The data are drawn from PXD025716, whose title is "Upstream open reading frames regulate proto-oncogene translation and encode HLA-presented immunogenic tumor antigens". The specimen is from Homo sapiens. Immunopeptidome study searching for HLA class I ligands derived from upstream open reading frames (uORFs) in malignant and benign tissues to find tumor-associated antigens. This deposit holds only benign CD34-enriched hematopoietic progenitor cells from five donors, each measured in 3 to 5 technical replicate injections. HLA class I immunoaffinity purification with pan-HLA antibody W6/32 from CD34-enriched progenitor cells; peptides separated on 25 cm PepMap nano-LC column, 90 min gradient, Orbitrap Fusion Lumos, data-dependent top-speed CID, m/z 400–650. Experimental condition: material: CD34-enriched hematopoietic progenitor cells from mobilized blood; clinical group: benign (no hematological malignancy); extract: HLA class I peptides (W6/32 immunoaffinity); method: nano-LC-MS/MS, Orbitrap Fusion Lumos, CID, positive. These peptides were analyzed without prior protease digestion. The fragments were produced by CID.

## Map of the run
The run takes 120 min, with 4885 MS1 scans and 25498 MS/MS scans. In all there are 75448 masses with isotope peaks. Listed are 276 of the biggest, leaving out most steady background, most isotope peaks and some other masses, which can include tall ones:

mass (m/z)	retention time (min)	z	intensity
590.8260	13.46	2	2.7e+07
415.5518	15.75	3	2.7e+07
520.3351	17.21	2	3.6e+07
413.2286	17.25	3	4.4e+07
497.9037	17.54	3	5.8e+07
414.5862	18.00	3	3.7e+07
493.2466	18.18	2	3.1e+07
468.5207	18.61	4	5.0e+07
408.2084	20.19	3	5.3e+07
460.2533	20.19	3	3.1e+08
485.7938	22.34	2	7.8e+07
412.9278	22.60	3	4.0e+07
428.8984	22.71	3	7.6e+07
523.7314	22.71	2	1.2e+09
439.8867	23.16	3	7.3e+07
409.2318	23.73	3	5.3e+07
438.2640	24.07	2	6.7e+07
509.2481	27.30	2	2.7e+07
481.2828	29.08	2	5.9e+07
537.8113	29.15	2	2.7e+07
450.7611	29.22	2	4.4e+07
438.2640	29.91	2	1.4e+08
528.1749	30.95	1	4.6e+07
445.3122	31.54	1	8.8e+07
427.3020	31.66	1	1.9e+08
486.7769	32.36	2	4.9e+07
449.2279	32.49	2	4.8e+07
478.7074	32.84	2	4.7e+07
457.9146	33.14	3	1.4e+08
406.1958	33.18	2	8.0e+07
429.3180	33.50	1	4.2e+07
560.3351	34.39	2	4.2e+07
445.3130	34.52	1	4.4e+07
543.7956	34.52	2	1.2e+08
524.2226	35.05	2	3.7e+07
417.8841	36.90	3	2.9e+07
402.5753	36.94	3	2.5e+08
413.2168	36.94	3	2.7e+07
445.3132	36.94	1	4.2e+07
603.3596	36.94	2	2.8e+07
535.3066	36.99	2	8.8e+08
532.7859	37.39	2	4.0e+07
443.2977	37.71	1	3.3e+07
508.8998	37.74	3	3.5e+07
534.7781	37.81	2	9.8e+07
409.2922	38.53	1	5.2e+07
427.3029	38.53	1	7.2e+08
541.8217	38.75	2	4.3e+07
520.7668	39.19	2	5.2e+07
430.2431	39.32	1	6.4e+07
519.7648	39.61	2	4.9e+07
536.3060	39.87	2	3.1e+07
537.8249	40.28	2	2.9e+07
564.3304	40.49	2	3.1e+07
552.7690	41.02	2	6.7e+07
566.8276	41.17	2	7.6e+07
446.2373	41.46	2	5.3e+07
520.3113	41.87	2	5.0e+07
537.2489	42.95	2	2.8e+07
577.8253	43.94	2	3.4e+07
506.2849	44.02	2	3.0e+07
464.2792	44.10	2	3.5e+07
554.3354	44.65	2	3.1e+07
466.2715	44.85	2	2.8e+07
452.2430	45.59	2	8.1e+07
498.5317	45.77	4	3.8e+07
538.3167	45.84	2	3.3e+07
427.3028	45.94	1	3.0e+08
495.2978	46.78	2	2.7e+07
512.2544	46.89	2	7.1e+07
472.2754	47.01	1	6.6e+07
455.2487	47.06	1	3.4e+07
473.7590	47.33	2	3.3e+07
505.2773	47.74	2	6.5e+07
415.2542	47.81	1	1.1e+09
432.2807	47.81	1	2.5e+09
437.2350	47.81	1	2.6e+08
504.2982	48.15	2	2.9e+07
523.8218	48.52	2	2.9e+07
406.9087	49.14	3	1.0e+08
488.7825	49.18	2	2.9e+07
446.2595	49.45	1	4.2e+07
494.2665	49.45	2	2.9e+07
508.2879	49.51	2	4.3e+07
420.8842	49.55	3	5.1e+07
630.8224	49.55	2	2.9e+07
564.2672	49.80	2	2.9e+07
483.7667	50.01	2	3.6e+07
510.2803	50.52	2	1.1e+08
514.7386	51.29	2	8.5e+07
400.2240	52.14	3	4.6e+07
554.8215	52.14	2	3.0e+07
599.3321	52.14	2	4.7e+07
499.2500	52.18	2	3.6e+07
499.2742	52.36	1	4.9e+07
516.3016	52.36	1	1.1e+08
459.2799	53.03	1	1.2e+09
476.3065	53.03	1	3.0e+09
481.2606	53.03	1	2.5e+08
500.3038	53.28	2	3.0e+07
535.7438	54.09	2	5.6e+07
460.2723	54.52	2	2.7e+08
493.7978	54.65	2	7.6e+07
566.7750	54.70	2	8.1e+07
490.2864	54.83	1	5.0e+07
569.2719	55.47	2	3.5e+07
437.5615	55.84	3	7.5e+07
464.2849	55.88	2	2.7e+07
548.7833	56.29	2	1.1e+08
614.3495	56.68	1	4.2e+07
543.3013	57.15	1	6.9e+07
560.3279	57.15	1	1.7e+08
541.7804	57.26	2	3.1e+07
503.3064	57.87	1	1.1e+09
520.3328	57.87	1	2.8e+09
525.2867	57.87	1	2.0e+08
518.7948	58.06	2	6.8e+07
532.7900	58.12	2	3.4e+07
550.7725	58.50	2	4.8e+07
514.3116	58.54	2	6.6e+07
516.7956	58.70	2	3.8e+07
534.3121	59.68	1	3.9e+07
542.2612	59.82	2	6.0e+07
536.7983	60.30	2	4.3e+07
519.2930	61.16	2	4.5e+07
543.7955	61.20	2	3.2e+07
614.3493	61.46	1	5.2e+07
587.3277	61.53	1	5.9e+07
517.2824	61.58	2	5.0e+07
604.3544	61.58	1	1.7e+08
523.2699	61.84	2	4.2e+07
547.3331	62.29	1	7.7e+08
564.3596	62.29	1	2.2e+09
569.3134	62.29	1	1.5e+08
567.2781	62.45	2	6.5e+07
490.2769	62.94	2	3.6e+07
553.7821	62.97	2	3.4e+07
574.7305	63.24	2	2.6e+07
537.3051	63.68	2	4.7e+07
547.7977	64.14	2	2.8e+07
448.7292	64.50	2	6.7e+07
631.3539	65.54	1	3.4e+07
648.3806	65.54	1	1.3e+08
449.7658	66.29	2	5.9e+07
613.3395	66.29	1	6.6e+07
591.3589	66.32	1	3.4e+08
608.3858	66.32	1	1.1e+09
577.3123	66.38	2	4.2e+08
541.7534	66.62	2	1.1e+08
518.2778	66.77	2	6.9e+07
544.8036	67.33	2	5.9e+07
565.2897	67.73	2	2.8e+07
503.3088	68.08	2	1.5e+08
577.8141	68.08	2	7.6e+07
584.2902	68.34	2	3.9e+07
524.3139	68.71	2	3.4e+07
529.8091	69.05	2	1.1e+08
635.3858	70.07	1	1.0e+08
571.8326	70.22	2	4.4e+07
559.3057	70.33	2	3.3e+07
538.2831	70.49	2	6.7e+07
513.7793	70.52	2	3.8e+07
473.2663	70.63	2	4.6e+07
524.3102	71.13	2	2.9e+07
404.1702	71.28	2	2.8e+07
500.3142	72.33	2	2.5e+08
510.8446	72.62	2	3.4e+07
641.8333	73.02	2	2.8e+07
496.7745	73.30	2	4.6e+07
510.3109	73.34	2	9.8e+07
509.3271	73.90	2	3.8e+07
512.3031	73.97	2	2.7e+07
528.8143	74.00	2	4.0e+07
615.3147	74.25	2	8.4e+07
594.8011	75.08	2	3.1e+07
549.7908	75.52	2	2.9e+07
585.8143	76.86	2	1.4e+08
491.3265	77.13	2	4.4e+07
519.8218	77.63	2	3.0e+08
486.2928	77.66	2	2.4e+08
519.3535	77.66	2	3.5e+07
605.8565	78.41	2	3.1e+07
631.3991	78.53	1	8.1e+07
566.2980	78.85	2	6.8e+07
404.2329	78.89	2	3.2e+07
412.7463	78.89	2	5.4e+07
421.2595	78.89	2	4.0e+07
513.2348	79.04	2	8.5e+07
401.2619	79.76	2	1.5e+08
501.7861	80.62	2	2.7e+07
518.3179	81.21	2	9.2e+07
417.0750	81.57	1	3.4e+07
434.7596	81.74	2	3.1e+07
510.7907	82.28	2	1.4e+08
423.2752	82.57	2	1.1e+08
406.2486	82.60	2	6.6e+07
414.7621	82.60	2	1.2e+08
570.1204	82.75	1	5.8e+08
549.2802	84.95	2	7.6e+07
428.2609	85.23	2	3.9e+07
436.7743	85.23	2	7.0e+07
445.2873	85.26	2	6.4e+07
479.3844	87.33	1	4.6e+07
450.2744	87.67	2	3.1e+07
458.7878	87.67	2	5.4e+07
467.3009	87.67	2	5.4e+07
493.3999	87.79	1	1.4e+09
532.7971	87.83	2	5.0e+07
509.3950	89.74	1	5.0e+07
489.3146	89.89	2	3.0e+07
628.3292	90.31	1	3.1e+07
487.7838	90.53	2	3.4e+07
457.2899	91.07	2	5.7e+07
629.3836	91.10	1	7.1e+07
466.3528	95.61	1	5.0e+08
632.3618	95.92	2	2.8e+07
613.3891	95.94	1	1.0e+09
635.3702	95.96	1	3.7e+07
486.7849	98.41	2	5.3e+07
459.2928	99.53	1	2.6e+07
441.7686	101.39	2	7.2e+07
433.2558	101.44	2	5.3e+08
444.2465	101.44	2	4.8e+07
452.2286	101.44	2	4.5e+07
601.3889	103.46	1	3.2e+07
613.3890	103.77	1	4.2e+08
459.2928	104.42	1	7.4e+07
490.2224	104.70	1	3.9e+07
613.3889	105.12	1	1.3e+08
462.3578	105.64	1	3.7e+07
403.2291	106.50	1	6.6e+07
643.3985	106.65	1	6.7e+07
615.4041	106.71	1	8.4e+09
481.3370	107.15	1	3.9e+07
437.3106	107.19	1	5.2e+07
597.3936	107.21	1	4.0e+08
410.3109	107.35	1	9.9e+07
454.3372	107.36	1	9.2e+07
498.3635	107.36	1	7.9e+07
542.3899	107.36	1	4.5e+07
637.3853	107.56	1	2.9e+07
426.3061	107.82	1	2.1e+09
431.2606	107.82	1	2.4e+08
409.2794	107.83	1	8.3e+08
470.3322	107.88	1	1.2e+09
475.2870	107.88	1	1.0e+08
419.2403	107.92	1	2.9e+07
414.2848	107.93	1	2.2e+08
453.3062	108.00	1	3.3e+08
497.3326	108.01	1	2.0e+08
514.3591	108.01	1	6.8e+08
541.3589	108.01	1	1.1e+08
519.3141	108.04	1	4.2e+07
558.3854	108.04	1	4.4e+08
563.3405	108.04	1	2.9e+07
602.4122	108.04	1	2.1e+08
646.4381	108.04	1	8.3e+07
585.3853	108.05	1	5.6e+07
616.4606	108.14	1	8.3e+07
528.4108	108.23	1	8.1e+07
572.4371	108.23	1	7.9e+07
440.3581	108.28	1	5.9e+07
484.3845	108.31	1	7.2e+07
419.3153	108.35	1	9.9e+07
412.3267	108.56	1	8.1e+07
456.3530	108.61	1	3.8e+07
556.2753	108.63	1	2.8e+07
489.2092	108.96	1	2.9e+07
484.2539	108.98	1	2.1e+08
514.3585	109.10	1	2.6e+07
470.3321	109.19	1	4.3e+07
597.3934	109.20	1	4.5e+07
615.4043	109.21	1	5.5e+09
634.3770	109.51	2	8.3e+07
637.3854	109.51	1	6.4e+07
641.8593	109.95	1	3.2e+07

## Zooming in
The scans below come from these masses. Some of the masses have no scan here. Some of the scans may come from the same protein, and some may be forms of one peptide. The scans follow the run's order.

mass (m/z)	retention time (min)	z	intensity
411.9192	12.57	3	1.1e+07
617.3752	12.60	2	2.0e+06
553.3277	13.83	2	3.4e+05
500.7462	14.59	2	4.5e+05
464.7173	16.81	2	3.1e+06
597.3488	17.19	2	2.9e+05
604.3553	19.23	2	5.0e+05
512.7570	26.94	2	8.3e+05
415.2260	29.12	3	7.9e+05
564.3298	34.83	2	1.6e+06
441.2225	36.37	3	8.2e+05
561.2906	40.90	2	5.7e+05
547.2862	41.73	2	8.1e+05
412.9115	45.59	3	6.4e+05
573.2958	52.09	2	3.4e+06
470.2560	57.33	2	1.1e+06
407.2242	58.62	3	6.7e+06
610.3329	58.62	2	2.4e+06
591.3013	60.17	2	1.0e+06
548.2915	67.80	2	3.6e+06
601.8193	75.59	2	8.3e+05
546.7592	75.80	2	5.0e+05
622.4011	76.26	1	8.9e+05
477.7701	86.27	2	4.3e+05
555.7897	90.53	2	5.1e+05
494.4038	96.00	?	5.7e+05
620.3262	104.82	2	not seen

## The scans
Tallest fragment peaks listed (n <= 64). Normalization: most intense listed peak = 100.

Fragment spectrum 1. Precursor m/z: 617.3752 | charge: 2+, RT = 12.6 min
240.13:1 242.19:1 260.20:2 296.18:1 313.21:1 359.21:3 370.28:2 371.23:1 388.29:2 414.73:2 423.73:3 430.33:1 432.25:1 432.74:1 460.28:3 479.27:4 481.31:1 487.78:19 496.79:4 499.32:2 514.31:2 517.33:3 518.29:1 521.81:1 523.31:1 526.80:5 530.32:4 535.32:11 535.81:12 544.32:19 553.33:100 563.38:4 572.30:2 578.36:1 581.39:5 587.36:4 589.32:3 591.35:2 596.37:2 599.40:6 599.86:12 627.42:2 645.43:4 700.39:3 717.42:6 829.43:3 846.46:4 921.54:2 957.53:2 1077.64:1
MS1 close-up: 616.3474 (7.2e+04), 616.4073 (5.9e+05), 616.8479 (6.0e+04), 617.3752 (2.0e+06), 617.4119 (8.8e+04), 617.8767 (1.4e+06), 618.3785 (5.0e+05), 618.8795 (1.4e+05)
Top candidate: RRFEKEKLK - 99%
Assigned peaks: 242.19 [y2-H2O], 260.20 [y2], 296.18 [b2-NH3], 313.21 [b2], 359.21 [b5++], 370.28 [y3-H2O], 371.23 [int. EKL], 388.29 [y3], 414.73 [b6-H2O++], 423.73 [b6++], 460.28 [b3], 479.27 [b7-NH3++], 487.78 [b7++], 499.32 [y4-H2O], 517.33 [y4], 530.32 [y8-H2O++], 535.32 [b8-H2O++], 535.81 [b8-NH3++], 544.32 [b8++], 572.30 [b4-NH3], 589.32 [b4], 627.42 [y5-H2O], 645.43 [y5], 700.39 [b5-NH3], 717.42 [b5], 829.43 [b6-NH3], 846.46 [b6], 921.54 [y7], 957.53 [b7-NH3], 1077.64 [y8]

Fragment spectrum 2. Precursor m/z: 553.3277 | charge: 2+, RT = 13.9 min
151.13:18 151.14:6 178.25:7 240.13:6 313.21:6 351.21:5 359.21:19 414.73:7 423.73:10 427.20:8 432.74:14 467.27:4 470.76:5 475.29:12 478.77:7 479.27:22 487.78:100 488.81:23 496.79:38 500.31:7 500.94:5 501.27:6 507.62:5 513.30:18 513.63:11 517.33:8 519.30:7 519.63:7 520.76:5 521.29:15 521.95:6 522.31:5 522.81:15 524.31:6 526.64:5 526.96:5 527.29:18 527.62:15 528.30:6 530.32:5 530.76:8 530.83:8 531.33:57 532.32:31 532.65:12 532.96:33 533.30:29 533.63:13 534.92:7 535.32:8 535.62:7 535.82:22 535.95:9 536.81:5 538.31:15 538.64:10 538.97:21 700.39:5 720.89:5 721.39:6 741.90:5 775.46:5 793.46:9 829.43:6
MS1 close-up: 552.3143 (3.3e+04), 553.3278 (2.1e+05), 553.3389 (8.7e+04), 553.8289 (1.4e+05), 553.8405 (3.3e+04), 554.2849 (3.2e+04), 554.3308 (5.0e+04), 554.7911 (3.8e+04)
Against scan 1, this peptide measures about 128.09 Da lighter. Recurring here: scan 1's b2, b5++, b6++ and b7++. Moved by the same mass: that scan's y5 to 517.33 (y4 here).
Top candidate: RRFEKEKL - 99%
Assigned peaks: 313.21 [b2], 359.21 [b5++], 414.73 [b6-H2O++], 423.73 [b6++], 478.77 [b7-H2O++], 479.27 [b7-NH3++], 487.78 [b7++], 500.31 [y4-NH3], 517.33 [y4], 700.39 [b5-NH3], 829.43 [b6-NH3]

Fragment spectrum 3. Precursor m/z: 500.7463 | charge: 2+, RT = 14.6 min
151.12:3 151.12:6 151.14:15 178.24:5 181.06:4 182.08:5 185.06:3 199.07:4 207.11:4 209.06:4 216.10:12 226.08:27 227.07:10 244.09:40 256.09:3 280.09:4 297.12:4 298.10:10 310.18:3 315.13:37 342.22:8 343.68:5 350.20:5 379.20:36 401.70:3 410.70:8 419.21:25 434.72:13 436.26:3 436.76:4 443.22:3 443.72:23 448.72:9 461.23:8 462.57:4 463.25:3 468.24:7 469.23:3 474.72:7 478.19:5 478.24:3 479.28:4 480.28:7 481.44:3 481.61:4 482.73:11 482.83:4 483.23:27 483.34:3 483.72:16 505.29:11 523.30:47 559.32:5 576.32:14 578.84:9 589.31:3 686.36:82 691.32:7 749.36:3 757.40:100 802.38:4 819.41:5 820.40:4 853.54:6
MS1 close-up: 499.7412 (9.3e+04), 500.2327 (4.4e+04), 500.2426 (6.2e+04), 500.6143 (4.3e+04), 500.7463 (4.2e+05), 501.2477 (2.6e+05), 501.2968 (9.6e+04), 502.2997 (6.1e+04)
Top candidate: NEAYGRKY - 99%
Assigned peaks: 182.08 [y1], 216.10 [a2], 226.08 [b2-H2O], 227.07 [b2-NH3], 244.09 [b2], 297.12 [b3-H2O], 298.10 [b3-NH3], 310.18 [y2], 315.13 [b3], 342.22 [int. GRK], 343.68 [y5++], 379.20 [y6++], 401.70 [b7-NH3++], 434.72 [y7-H2O++], 478.19 [b4], 505.29 [y4-H2O], 523.30 [y4], 686.36 [y5], 691.32 [b6], 757.40 [y6], 802.38 [b7-NH3], 819.41 [b7]

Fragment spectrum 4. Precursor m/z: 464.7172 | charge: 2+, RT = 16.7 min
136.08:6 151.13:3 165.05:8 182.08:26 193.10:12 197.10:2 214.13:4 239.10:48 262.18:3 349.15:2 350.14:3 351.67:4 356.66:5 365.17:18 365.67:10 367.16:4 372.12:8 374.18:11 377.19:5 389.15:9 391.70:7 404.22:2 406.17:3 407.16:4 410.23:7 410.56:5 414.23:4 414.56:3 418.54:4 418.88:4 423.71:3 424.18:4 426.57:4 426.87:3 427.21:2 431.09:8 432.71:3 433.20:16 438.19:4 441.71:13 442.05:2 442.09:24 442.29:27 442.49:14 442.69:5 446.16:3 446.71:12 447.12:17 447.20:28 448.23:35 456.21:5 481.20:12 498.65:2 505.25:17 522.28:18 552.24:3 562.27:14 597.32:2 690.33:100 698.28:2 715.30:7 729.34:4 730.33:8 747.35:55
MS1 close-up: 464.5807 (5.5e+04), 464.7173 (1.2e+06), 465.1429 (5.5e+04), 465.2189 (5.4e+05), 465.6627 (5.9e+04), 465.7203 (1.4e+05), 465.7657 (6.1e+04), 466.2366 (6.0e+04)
Top candidate: GRYAGGQGY - 99%
Assigned peaks: 136.08 [immonium Y], 182.08 [y1], 197.10 [b2-NH3], 214.13 [b2], 239.10 [y2], 349.15 [y3-H2O], 350.14 [y3-NH3], 365.17 [b8-H2O++], 365.67 [b8-NH3++], 367.16 [y3], 374.18 [b8++], 377.19 [b3], 406.17 [y4-H2O], 407.16 [y4-NH3], 424.18 [y4], 448.23 [b4], 481.20 [y5], 505.25 [b5], 552.24 [y6], 562.27 [b6], 690.33 [b7], 698.28 [y7-NH3], 715.30 [y7], 729.34 [b8-H2O], 730.33 [b8-NH3], 747.35 [b8]

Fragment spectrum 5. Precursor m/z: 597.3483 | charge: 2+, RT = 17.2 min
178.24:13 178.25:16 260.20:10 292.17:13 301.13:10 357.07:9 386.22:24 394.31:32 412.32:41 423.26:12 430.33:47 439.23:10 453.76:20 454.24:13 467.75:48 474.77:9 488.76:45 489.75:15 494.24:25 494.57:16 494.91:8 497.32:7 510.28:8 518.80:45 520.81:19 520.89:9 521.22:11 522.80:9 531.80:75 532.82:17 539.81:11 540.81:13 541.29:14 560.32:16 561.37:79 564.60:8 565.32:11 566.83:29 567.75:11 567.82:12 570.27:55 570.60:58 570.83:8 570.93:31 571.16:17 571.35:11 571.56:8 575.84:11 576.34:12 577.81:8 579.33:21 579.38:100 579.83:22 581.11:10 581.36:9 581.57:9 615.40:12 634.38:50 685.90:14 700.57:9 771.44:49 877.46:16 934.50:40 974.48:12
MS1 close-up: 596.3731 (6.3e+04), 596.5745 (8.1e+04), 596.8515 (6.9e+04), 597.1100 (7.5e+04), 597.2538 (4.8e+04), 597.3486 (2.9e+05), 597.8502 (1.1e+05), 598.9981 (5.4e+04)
Top candidate: IRNLHHYKL - 99%
Assigned peaks: 260.20 [y2], 386.22 [b6++], 423.26 [y3], 467.75 [b7++], 497.32 [b4], 522.80 [b8-H2O++], 531.80 [b8++], 540.81 [y8++], 560.32 [y4], 634.38 [b5], 771.44 [b6], 934.50 [b7]

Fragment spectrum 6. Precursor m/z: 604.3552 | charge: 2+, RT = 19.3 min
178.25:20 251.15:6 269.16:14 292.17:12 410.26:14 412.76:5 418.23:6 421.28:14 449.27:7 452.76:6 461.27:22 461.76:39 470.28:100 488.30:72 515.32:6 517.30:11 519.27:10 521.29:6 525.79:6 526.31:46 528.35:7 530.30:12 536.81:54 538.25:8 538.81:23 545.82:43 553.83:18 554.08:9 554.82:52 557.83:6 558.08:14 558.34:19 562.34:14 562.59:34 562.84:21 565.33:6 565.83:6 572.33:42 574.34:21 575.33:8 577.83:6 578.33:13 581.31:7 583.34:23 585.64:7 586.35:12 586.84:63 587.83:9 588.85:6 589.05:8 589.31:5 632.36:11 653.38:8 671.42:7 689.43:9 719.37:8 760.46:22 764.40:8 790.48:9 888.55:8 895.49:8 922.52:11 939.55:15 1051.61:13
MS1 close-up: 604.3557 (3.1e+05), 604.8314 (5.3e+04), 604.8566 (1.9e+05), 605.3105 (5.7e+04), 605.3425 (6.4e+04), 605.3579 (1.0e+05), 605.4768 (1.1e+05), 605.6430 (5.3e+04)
Top candidate: GVYKKLTGKDV - 99%
Assigned peaks: 292.17 [a3], 418.23 [y4], 488.30 [b9++], 517.30 [y9-H2O++], 519.27 [y5], 526.31 [y9++], 536.81 [b10-H2O++], 545.82 [b10++], 558.34 [b5-H2O], 632.36 [y6], 671.42 [b6-H2O], 689.43 [b6], 760.46 [y7], 790.48 [b7], 888.55 [y8], 1051.61 [y9]

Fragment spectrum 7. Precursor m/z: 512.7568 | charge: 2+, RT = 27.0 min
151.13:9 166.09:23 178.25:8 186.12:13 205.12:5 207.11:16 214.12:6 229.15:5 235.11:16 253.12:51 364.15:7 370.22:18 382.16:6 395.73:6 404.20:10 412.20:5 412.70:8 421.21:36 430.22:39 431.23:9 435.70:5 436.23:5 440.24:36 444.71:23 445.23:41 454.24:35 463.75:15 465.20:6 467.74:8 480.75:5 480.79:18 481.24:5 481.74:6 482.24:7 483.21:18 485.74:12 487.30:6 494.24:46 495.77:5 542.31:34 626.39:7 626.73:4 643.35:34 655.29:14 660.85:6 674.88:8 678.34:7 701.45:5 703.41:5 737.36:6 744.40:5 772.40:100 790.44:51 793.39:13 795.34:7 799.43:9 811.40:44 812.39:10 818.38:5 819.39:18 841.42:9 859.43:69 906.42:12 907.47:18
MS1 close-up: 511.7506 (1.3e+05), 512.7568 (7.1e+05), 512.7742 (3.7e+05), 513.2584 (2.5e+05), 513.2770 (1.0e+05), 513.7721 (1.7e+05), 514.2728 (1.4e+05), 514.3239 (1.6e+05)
Top candidate: NVRTATESF - 99%
Assigned peaks: 166.09 [y1], 186.12 [a2], 214.12 [b2], 235.11 [y2-H2O], 253.12 [y2], 364.15 [y3-H2O], 370.22 [b3], 382.16 [y3], 421.21 [b8-H2O++], 430.22 [b8++], 465.20 [y4-H2O], 483.21 [y4], 542.31 [b5], 643.35 [b6], 655.29 [y6], 744.40 [a7], 772.40 [b7], 793.39 [y7-H2O], 811.40 [y7], 841.42 [b8-H2O], 859.43 [b8]
Further peaks fit a co-eluting peptide: YASGRTTGIV, 2+, precursor 512.77. Ions: 703.41 [y7], 737.36 [b7], 790.44 [y8], 907.47 [b9]

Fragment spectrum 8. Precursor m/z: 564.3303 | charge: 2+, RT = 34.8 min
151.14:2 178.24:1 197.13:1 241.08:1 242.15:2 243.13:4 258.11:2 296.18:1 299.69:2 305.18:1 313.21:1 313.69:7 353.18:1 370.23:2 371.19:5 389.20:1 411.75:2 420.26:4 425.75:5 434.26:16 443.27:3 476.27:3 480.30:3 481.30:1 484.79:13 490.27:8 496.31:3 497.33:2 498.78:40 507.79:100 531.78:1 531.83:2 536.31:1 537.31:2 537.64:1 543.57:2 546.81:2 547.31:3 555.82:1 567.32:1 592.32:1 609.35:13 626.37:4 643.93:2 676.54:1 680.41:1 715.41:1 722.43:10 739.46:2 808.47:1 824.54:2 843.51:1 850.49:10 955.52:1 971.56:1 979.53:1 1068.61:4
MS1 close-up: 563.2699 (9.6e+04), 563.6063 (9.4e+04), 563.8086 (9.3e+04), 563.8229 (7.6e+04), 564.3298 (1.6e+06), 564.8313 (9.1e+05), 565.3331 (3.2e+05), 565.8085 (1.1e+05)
Top candidate: RRLAEIQEL - 99%
Assigned peaks: 242.15 [int. IQ], 243.13 [y2-H2O], 258.11 [int. QE], 296.18 [b2-NH3], 305.18 [b5-NH3++], 313.21 [b2], 313.69 [b5++], 370.23 [b6++], 371.19 [y3-H2O], 389.20 [y3], 425.75 [b7-NH3++], 434.26 [b7++], 480.30 [b4-NH3], 490.27 [b8-NH3++], 497.33 [b4], 498.78 [b8++], 555.82 [precursor-NH3++], 609.35 [b5-NH3], 626.37 [b5], 722.43 [b6-NH3], 739.46 [b6], 850.49 [b7-NH3], 971.56 [y8], 979.53 [b8-NH3]

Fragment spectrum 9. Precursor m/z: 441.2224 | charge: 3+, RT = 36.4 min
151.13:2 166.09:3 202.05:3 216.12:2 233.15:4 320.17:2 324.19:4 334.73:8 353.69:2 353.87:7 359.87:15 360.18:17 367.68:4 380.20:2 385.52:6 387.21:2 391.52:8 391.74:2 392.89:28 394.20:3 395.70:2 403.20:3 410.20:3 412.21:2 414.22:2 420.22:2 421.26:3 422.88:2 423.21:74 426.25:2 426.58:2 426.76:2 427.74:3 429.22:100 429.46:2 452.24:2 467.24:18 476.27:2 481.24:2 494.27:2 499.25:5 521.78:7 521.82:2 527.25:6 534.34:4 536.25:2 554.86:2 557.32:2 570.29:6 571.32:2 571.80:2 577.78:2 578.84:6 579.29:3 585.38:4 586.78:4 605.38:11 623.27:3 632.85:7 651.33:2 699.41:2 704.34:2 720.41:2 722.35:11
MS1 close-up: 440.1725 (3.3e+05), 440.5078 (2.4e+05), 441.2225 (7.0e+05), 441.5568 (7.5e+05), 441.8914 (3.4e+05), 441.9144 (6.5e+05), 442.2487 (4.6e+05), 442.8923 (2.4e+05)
Top candidate: RYFPSTAEHTL - 90%
Assigned peaks: 233.15 [y2], 320.17 [b2], 367.68 [b6-H2O++], 403.20 [b7-H2O++], 412.21 [b7++], 467.24 [b3], 481.24 [y4-H2O], 499.25 [y4], 536.25 [b9-H2O++], 570.29 [y5], 586.78 [b10-H2O++], 651.33 [b5]
Further peaks fit a co-eluting peptide: RRYQDAIRVF, 3+, precursor 441.91. Ions: 166.09 [y1], 421.26 [y3], 476.27 [b3], 534.34 [y4], 605.38 [y5], 720.41 [y6]

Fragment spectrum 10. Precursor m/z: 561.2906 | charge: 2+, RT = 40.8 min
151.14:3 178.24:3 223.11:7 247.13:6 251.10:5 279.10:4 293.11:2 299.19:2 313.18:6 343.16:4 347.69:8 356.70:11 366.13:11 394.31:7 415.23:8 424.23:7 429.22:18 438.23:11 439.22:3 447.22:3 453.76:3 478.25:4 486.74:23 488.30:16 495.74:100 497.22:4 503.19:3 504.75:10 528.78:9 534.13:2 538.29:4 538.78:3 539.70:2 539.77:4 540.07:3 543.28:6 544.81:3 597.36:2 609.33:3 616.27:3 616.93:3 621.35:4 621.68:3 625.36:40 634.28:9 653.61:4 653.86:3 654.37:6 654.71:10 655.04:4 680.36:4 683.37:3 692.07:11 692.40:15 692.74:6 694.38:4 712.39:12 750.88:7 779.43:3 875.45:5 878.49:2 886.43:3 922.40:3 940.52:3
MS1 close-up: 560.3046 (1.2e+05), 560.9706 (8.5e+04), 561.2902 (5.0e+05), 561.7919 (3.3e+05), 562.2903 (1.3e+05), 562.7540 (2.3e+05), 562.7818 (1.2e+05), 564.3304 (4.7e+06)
Top candidate: ARFLHSYDL - 99%
Assigned peaks: 223.11 [int. SY-CO], 247.13 [y2], 251.10 [int. SY], 279.10 [int. YD], 313.18 [b5++], 347.69 [b6-H2O++], 356.70 [b6++], 366.13 [int. SYD], 429.22 [b7-H2O++], 438.23 [b7++], 486.74 [b8-H2O++], 488.30 [b4], 495.74 [b8++], 497.22 [y4], 503.19 [int. HSYD], 597.36 [a5], 616.27 [y5-H2O], 625.36 [b5], 634.28 [y5], 694.38 [b6-H2O], 712.39 [b6], 875.45 [b7]
Further peaks fit a co-eluting peptide: NEVVAGIKEY, 2+, precursor 561.29. Ions: 343.16 [b3], 439.22 [y3], 609.33 [y5], 680.36 [y6], 683.37 [b7], 779.43 [y7], 878.49 [y8], 940.52 [b9]

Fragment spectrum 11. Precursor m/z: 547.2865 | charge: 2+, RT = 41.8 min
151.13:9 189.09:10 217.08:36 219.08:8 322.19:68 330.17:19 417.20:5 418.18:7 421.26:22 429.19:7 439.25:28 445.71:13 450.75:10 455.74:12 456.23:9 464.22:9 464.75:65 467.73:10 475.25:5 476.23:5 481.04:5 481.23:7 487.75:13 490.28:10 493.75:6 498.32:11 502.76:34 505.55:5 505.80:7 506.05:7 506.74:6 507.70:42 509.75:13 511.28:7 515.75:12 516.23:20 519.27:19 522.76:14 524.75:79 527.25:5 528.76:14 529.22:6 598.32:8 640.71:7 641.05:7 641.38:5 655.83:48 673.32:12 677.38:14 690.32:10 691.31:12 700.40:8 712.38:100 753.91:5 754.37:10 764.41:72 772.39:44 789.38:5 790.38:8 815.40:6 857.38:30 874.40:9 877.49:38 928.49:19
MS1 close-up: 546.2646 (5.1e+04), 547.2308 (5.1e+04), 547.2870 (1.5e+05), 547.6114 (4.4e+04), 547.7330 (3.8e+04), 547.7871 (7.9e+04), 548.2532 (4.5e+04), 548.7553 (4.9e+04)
Top candidate: SEISQQVRF - 99%
Assigned peaks: 189.09 [a2], 217.08 [b2], 322.19 [y2], 330.17 [b3], 417.20 [b4], 421.26 [y3], 439.25 [y7++], 455.74 [b8-H2O++], 456.23 [b8-NH3++], 464.75 [b8++], 527.25 [b5-H2O], 673.32 [b6], 677.38 [y5], 754.37 [b7-H2O], 764.41 [y6], 772.39 [b7], 877.49 [y7], 928.49 [b8]

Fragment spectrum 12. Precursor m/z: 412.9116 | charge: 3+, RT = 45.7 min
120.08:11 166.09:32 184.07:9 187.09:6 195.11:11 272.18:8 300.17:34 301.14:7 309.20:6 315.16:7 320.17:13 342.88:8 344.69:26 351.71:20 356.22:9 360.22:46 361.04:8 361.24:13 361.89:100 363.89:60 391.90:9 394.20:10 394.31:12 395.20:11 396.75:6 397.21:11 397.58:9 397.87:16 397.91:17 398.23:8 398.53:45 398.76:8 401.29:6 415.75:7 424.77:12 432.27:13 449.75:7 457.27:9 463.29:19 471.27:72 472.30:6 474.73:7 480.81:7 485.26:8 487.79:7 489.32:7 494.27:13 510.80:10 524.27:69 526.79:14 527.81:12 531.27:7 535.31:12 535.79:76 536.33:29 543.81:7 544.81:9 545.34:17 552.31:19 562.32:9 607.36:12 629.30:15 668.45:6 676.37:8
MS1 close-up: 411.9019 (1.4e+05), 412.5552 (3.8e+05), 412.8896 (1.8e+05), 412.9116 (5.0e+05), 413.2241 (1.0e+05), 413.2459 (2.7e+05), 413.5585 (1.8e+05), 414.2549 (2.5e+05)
Top candidate: RREIFKLQF - 90%
Assigned peaks: 120.08 [immonium F], 166.09 [y1], 351.71 [b5++], 415.75 [b6++], 463.29 [b7-H2O++], 472.30 [b7++], 527.81 [b8-NH3++], 536.33 [b8++]

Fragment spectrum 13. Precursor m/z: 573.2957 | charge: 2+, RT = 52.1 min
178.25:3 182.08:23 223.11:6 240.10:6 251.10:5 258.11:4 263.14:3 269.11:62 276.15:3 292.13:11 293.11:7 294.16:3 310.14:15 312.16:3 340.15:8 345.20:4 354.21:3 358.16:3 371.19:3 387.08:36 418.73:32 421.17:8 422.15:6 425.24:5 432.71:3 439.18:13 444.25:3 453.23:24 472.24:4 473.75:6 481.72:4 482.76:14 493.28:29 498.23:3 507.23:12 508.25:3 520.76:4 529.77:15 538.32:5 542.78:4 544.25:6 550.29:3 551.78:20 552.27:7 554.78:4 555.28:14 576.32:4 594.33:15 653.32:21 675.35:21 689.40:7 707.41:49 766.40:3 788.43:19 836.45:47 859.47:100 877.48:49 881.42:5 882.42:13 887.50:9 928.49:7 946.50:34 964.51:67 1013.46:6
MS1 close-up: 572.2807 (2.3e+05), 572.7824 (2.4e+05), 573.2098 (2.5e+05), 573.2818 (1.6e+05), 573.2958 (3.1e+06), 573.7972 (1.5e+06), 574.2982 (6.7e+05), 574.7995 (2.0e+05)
Top candidate: EEVLIHGVSY - 95%
Assigned peaks: 182.08 [y1], 251.10 [y2-H2O], 269.11 [y2], 294.16 [int. HGV], 340.15 [b3-H2O], 358.16 [b3], 444.25 [y8++], 453.23 [b4-H2O], 473.75 [b9-H2O++], 482.76 [b9++], 544.25 [y5-H2O], 675.35 [y6], 788.43 [y7], 859.47 [b8-H2O], 877.48 [b8], 887.50 [y8], 946.50 [b9-H2O], 964.51 [b9]
Further peaks fit a co-eluting peptide: HEIITLEQY, 2+, precursor 573.30. Ions: 310.14 [y2], 439.18 [y3], 493.28 [b4], 552.27 [y4], 594.33 [b5], 653.32 [y5], 707.41 [b6], 766.40 [y6], 836.45 [b7]

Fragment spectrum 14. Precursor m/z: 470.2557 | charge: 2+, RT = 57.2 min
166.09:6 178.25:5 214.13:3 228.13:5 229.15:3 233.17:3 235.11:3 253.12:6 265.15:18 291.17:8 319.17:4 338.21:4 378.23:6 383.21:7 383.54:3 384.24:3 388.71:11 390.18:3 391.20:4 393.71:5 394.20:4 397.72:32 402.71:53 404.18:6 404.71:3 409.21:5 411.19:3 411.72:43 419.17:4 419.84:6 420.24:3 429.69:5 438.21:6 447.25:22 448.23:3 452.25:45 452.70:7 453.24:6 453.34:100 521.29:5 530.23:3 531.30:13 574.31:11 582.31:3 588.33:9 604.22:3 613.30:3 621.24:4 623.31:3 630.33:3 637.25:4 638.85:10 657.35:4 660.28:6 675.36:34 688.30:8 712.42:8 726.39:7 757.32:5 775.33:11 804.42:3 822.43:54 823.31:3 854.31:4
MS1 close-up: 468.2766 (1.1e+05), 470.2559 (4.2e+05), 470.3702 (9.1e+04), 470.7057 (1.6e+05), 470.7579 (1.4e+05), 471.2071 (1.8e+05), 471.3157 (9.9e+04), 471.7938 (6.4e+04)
Top candidate: GRIGFGSFV - 99%
Assigned peaks: 214.13 [b2], 265.15 [y2], 384.24 [b4], 391.20 [y4-H2O], 402.71 [b8-H2O++], 409.21 [y4], 411.72 [b8++], 531.30 [b5], 588.33 [b6], 613.30 [y6], 657.35 [b7-H2O], 675.36 [b7], 726.39 [y7], 804.42 [b8-H2O], 822.43 [b8]
Further peaks fit a co-eluting peptide: VWDESASF, 2+, precursor 470.71. Ions: 166.09 [y1], 253.12 [y2], 411.19 [y4], 530.23 [b4], 688.30 [b6], 775.33 [b7]

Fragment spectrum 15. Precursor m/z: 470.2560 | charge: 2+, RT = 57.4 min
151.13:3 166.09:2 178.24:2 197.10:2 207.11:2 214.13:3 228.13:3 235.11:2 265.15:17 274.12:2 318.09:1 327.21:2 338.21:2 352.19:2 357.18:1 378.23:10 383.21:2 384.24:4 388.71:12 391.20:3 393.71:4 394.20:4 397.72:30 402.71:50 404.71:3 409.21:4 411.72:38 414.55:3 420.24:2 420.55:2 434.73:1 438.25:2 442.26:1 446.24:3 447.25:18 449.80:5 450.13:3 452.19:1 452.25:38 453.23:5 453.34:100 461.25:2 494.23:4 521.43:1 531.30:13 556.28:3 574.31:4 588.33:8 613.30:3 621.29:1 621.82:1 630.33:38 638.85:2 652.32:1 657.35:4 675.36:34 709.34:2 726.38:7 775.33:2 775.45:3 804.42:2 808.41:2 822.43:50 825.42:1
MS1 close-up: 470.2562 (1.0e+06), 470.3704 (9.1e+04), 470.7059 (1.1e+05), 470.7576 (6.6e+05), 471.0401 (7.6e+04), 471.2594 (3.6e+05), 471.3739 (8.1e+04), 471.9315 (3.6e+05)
The same precursor as scan 14 and at about the same time. The peaks in common include scan 14's b6, b7, b8, b8++, y2, y4, y6 and y7.
Top candidate: GRIGFGSFV - 99%
Assigned peaks: 197.10 [b2-NH3], 207.11 [int. SF-CO], 214.13 [b2], 235.11 [int. SF], 265.15 [y2], 327.21 [b3], 352.19 [y3], 384.24 [b4], 391.20 [y4-H2O], 402.71 [b8-H2O++], 409.21 [y4], 411.72 [b8++], 461.25 [precursor-H2O++], 531.30 [b5], 556.28 [y5], 588.33 [b6], 613.30 [y6], 657.35 [b7-H2O], 675.36 [b7], 726.38 [y7], 804.42 [b8-H2O], 822.43 [b8]

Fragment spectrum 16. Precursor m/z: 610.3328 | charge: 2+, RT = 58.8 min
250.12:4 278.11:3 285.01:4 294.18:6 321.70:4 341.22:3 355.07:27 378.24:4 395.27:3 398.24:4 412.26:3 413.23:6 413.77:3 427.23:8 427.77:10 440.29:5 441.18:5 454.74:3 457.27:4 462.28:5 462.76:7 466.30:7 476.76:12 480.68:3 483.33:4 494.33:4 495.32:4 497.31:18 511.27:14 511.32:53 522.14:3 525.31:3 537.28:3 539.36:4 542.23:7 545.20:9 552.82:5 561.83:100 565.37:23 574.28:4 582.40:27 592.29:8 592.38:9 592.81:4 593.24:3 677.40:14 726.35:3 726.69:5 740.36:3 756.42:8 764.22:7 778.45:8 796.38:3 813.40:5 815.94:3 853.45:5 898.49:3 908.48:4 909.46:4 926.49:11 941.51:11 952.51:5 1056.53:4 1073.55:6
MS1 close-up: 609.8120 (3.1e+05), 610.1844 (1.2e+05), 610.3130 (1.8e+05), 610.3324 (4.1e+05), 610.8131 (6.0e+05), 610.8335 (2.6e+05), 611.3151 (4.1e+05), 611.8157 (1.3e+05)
Top candidate: QRDLWNIFK - 90%
Assigned peaks: 294.18 [y2], 454.74 [b7-H2O++], 537.28 [b8++], 796.38 [b6-NH3], 813.40 [b6], 898.49 [a7], 908.48 [b7-H2O], 909.46 [b7-NH3], 926.49 [b7], 1056.53 [b8-NH3], 1073.55 [b8]

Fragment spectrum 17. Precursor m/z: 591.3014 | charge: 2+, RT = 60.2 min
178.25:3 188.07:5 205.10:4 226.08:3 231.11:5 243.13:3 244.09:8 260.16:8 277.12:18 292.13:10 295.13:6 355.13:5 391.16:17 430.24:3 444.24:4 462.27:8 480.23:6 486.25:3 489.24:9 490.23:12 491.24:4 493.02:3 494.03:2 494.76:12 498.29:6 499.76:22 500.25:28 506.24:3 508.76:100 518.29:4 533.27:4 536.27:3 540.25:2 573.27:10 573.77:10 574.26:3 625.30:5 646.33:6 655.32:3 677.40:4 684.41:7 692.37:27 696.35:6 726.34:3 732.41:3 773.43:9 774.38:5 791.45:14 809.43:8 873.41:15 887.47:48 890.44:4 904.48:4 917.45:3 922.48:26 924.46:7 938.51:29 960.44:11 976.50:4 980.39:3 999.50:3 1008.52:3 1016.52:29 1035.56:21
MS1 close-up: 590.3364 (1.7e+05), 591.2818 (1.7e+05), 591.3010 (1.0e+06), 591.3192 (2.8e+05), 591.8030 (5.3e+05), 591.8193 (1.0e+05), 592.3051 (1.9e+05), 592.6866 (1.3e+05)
Top candidate: NEFVRQLEF - 99%
Assigned peaks: 226.08 [b2-H2O], 243.13 [int. LE], 244.09 [b2], 277.12 [y2-H2O], 295.13 [y2], 391.16 [b3], 444.24 [b7++], 490.23 [b4], 499.76 [b8-H2O++], 500.25 [b8-NH3++], 508.76 [b8++], 536.27 [y4], 646.33 [b5], 692.37 [y5], 773.43 [y6-H2O], 791.45 [y6], 887.47 [b7], 938.51 [y7], 999.50 [b8-NH3], 1016.52 [b8]
Further peaks fit a co-eluting peptide: QEDLRTFSW, 2+, precursor 591.28. Ions: 205.10 [y1], 292.13 [y2], 540.25 [y4], 696.35 [y5], 809.43 [y6], 890.44 [b7], 924.46 [y7]

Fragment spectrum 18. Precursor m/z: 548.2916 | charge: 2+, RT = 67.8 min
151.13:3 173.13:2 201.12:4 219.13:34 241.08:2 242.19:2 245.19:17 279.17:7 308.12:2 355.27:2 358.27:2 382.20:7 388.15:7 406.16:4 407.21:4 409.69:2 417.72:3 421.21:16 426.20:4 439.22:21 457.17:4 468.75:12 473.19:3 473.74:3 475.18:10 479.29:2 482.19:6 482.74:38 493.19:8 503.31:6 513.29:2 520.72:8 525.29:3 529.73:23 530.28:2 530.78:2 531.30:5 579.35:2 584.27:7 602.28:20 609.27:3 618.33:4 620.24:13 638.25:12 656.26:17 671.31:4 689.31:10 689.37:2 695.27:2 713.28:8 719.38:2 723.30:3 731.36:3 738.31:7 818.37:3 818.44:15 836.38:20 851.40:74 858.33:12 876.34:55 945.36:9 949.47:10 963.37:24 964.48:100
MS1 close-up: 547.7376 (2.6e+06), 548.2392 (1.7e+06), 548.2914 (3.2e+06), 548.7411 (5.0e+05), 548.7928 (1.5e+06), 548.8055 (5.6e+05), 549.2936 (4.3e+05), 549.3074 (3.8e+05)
Top candidate: KMFSDEILL - 99%
Assigned peaks: 245.19 [y2], 358.27 [y3], 407.21 [b3], 426.20 [b7++], 473.74 [b8-H2O++], 482.74 [b8++], 609.27 [b5], 689.37 [y6], 738.31 [b6], 851.40 [b7], 949.47 [y8-H2O], 964.48 [b8]
Further peaks fit a co-eluting peptide: EEFSYGYSL, 2+, precursor 547.74. Ions: 219.13 [y2], 382.20 [y3], 406.16 [b3], 439.22 [y4], 493.19 [b4], 602.28 [y5], 656.26 [b5], 689.31 [y6], 713.28 [b6], 836.38 [y7], 876.34 [b7], 963.37 [b8]

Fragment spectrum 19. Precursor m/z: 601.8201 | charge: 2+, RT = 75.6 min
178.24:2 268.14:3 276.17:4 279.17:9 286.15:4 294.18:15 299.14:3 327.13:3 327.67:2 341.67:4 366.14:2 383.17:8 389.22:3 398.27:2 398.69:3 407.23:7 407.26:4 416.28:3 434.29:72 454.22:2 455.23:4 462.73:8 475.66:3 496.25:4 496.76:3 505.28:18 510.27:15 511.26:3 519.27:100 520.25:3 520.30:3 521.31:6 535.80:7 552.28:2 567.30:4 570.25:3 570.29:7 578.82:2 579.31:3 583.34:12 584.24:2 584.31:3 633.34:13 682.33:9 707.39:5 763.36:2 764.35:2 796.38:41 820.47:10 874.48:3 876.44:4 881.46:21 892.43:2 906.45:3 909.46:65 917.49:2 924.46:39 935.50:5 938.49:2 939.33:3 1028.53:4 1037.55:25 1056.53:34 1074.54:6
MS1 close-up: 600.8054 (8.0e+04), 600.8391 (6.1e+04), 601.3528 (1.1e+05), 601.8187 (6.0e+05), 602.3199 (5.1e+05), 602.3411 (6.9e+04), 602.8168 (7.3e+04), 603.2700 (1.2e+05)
Compared with scan 16, the neutral mass is about 17.03 Da lighter. Shared peaks include that scan's y2. Shifted by that mass: that scan's b6 to 796.38, b7 to 909.46, b8 to 1056.53.
Top candidate: (-17.03)-QRDLWNIFK - 99%
Assigned peaks: 268.14 [b2], 276.17 [y2-H2O], 294.18 [y2], 341.67 [b5++], 366.14 [b3-NH3], 383.17 [b3], 398.69 [b6++], 407.26 [y3], 455.23 [b7++], 496.25 [b4], 520.25 [b8-NH3++], 521.31 [y4], 682.33 [b5], 707.39 [y5], 796.38 [b6], 820.47 [y6], 881.46 [a7], 892.43 [b7-NH3], 909.46 [b7], 917.49 [y7-H2O], 935.50 [y7], 1028.53 [a8], 1056.53 [b8]

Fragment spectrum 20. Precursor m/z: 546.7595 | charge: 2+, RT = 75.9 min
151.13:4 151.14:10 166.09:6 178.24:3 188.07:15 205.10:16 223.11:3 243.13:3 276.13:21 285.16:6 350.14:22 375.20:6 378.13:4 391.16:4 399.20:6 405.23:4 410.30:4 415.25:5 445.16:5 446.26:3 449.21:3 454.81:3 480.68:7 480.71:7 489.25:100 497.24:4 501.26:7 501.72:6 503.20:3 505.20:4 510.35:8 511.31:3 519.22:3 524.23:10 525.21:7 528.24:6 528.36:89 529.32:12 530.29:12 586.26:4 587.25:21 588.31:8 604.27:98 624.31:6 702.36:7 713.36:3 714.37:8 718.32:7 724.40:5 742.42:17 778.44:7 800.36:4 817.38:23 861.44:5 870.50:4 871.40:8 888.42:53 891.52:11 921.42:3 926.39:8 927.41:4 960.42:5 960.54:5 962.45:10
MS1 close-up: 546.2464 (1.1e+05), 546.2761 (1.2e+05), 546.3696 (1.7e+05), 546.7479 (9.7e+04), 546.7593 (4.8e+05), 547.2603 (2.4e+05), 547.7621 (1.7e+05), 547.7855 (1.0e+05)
Top candidate: GEGFNVNVAW - 99%
Assigned peaks: 205.10 [y1], 276.13 [y2], 285.16 [int. NVA], 375.20 [y3], 391.16 [b4], 489.25 [y4], 505.20 [b5], 586.26 [b6-H2O], 587.25 [b6-NH3], 588.31 [y5], 604.27 [b6], 702.36 [y6], 718.32 [b7], 800.36 [b8-NH3], 817.38 [b8], 871.40 [b9-NH3], 888.42 [b9]

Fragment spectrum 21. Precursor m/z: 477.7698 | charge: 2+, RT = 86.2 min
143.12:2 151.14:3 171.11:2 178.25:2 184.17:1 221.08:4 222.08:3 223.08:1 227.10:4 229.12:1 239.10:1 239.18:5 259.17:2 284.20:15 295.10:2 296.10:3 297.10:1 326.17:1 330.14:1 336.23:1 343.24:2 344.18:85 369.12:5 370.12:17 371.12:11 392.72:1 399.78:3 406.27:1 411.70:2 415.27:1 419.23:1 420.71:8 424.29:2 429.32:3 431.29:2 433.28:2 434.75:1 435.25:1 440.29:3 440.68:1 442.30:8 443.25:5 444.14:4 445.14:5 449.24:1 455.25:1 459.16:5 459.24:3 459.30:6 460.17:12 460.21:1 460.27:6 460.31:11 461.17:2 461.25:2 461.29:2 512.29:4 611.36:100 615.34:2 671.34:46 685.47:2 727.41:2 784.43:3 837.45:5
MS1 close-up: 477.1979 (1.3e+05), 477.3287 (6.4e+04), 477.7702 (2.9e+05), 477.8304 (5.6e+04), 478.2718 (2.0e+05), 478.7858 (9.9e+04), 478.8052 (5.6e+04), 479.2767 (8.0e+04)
Top candidate: GILPMVPEV - 99%
Assigned peaks: 143.12 [a2], 171.11 [b2], 227.10 [int. PE], 229.12 [y2-H2O], 284.20 [b3], 326.17 [y3-H2O], 344.18 [y3], 443.25 [y4], 512.29 [b5], 611.36 [b6], 671.34 [y6], 784.43 [y7], 837.45 [b8]

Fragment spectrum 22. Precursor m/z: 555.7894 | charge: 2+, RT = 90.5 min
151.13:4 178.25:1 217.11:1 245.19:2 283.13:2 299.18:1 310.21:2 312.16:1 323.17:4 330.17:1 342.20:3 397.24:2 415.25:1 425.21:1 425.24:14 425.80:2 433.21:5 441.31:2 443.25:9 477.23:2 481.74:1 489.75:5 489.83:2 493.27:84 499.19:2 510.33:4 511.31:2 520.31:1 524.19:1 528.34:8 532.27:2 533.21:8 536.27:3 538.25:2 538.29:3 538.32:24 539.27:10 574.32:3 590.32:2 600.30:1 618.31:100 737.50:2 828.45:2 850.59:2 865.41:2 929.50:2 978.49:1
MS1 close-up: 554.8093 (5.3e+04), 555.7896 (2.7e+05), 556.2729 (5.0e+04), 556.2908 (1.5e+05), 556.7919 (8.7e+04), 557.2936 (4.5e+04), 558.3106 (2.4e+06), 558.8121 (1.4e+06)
Top candidate: IEFDIPITY - 90%
Assigned peaks: 283.13 [y2], 493.27 [y4], 590.32 [a5], 600.30 [b5-H2O], 618.31 [b5], 828.45 [b7], 929.50 [b8]

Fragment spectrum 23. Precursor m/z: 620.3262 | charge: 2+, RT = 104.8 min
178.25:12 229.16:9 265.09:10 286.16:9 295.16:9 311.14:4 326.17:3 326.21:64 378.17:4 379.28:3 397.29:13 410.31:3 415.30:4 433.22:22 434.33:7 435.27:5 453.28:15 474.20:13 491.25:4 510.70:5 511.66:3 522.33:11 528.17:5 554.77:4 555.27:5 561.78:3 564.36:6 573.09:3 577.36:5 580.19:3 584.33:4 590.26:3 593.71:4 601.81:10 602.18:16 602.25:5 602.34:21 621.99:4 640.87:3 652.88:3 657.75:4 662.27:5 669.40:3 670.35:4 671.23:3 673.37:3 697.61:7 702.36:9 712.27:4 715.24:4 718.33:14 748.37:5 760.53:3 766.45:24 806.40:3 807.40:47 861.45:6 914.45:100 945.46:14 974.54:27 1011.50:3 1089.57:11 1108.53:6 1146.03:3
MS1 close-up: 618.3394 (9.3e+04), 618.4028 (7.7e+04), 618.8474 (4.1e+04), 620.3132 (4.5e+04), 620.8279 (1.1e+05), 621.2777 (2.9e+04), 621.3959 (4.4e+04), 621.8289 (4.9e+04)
Top candidate: YFYPFPVPPL - 99%
Assigned peaks: 229.16 [y2], 311.14 [b2], 326.21 [y3], 474.20 [b3], 522.33 [y5], 669.40 [y6], 718.33 [b5], 766.45 [y7], 914.45 [b7], 1011.50 [b8]

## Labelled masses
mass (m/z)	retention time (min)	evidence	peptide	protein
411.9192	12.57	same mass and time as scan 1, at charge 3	RRFEKEKLK	ITGB2
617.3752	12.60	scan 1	RRFEKEKLK	ITGB2
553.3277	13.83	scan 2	RRFEKEKL	ITGB2
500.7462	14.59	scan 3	NEAYGRKY	TUBB1
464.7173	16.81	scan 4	GRYAGGQGY	MYCBP2
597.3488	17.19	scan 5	IRNLHHYKL	RBM4 (or a close relative)
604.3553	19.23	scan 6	GVYKKLTGKDV	RPS7
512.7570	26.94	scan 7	NVRTATESF	PKM
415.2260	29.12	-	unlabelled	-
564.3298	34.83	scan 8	RRLAEIQEL	CCDC22
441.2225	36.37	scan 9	RYFPSTAEHTL	UBA7
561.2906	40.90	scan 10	ARFLHSYDL	ZBTB7B
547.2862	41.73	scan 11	SEISQQVRF	ATAD5
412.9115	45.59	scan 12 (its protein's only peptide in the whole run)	RREIFKLQF	AFG2A (rests on one peptide)
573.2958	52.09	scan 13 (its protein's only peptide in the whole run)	EEVLIHGVSY	KLHL22 (rests on one peptide)
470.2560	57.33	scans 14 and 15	GRIGFGSFV	ITGB2
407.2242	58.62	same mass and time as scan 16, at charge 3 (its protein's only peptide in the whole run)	QRDLWNIFK	SELL (rests on one peptide)
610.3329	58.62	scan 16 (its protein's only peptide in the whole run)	QRDLWNIFK	SELL (rests on one peptide)
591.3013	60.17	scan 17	NEFVRQLEF	C14orf119
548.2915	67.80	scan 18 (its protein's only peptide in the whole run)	KMFSDEILL	POGLUT3 (rests on one peptide)
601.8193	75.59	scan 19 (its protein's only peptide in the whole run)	(-17.03)-QRDLWNIFK	SELL (rests on one peptide)
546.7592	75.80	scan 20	GEGFNVNVAW	HDAC7
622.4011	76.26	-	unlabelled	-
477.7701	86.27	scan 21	GILPMVPEV	STAU1
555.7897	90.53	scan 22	IEFDIPITY	UFC1
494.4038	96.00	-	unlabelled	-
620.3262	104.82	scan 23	YFYPFPVPPL	STAU1

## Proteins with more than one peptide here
- Scans 1, 2, 14 and 15: 3 peptides of Integrin beta-2 (ITGB2, P05107). These scans cover residues 164-172 and 736-744 of its 769 residues.
- Scans 21 and 23: 2 peptides of Double-stranded RNA-binding protein Staufen homolog 1 (STAU1, O95793). These scans cover residues 116-125 and 416-424 of its 577 residues.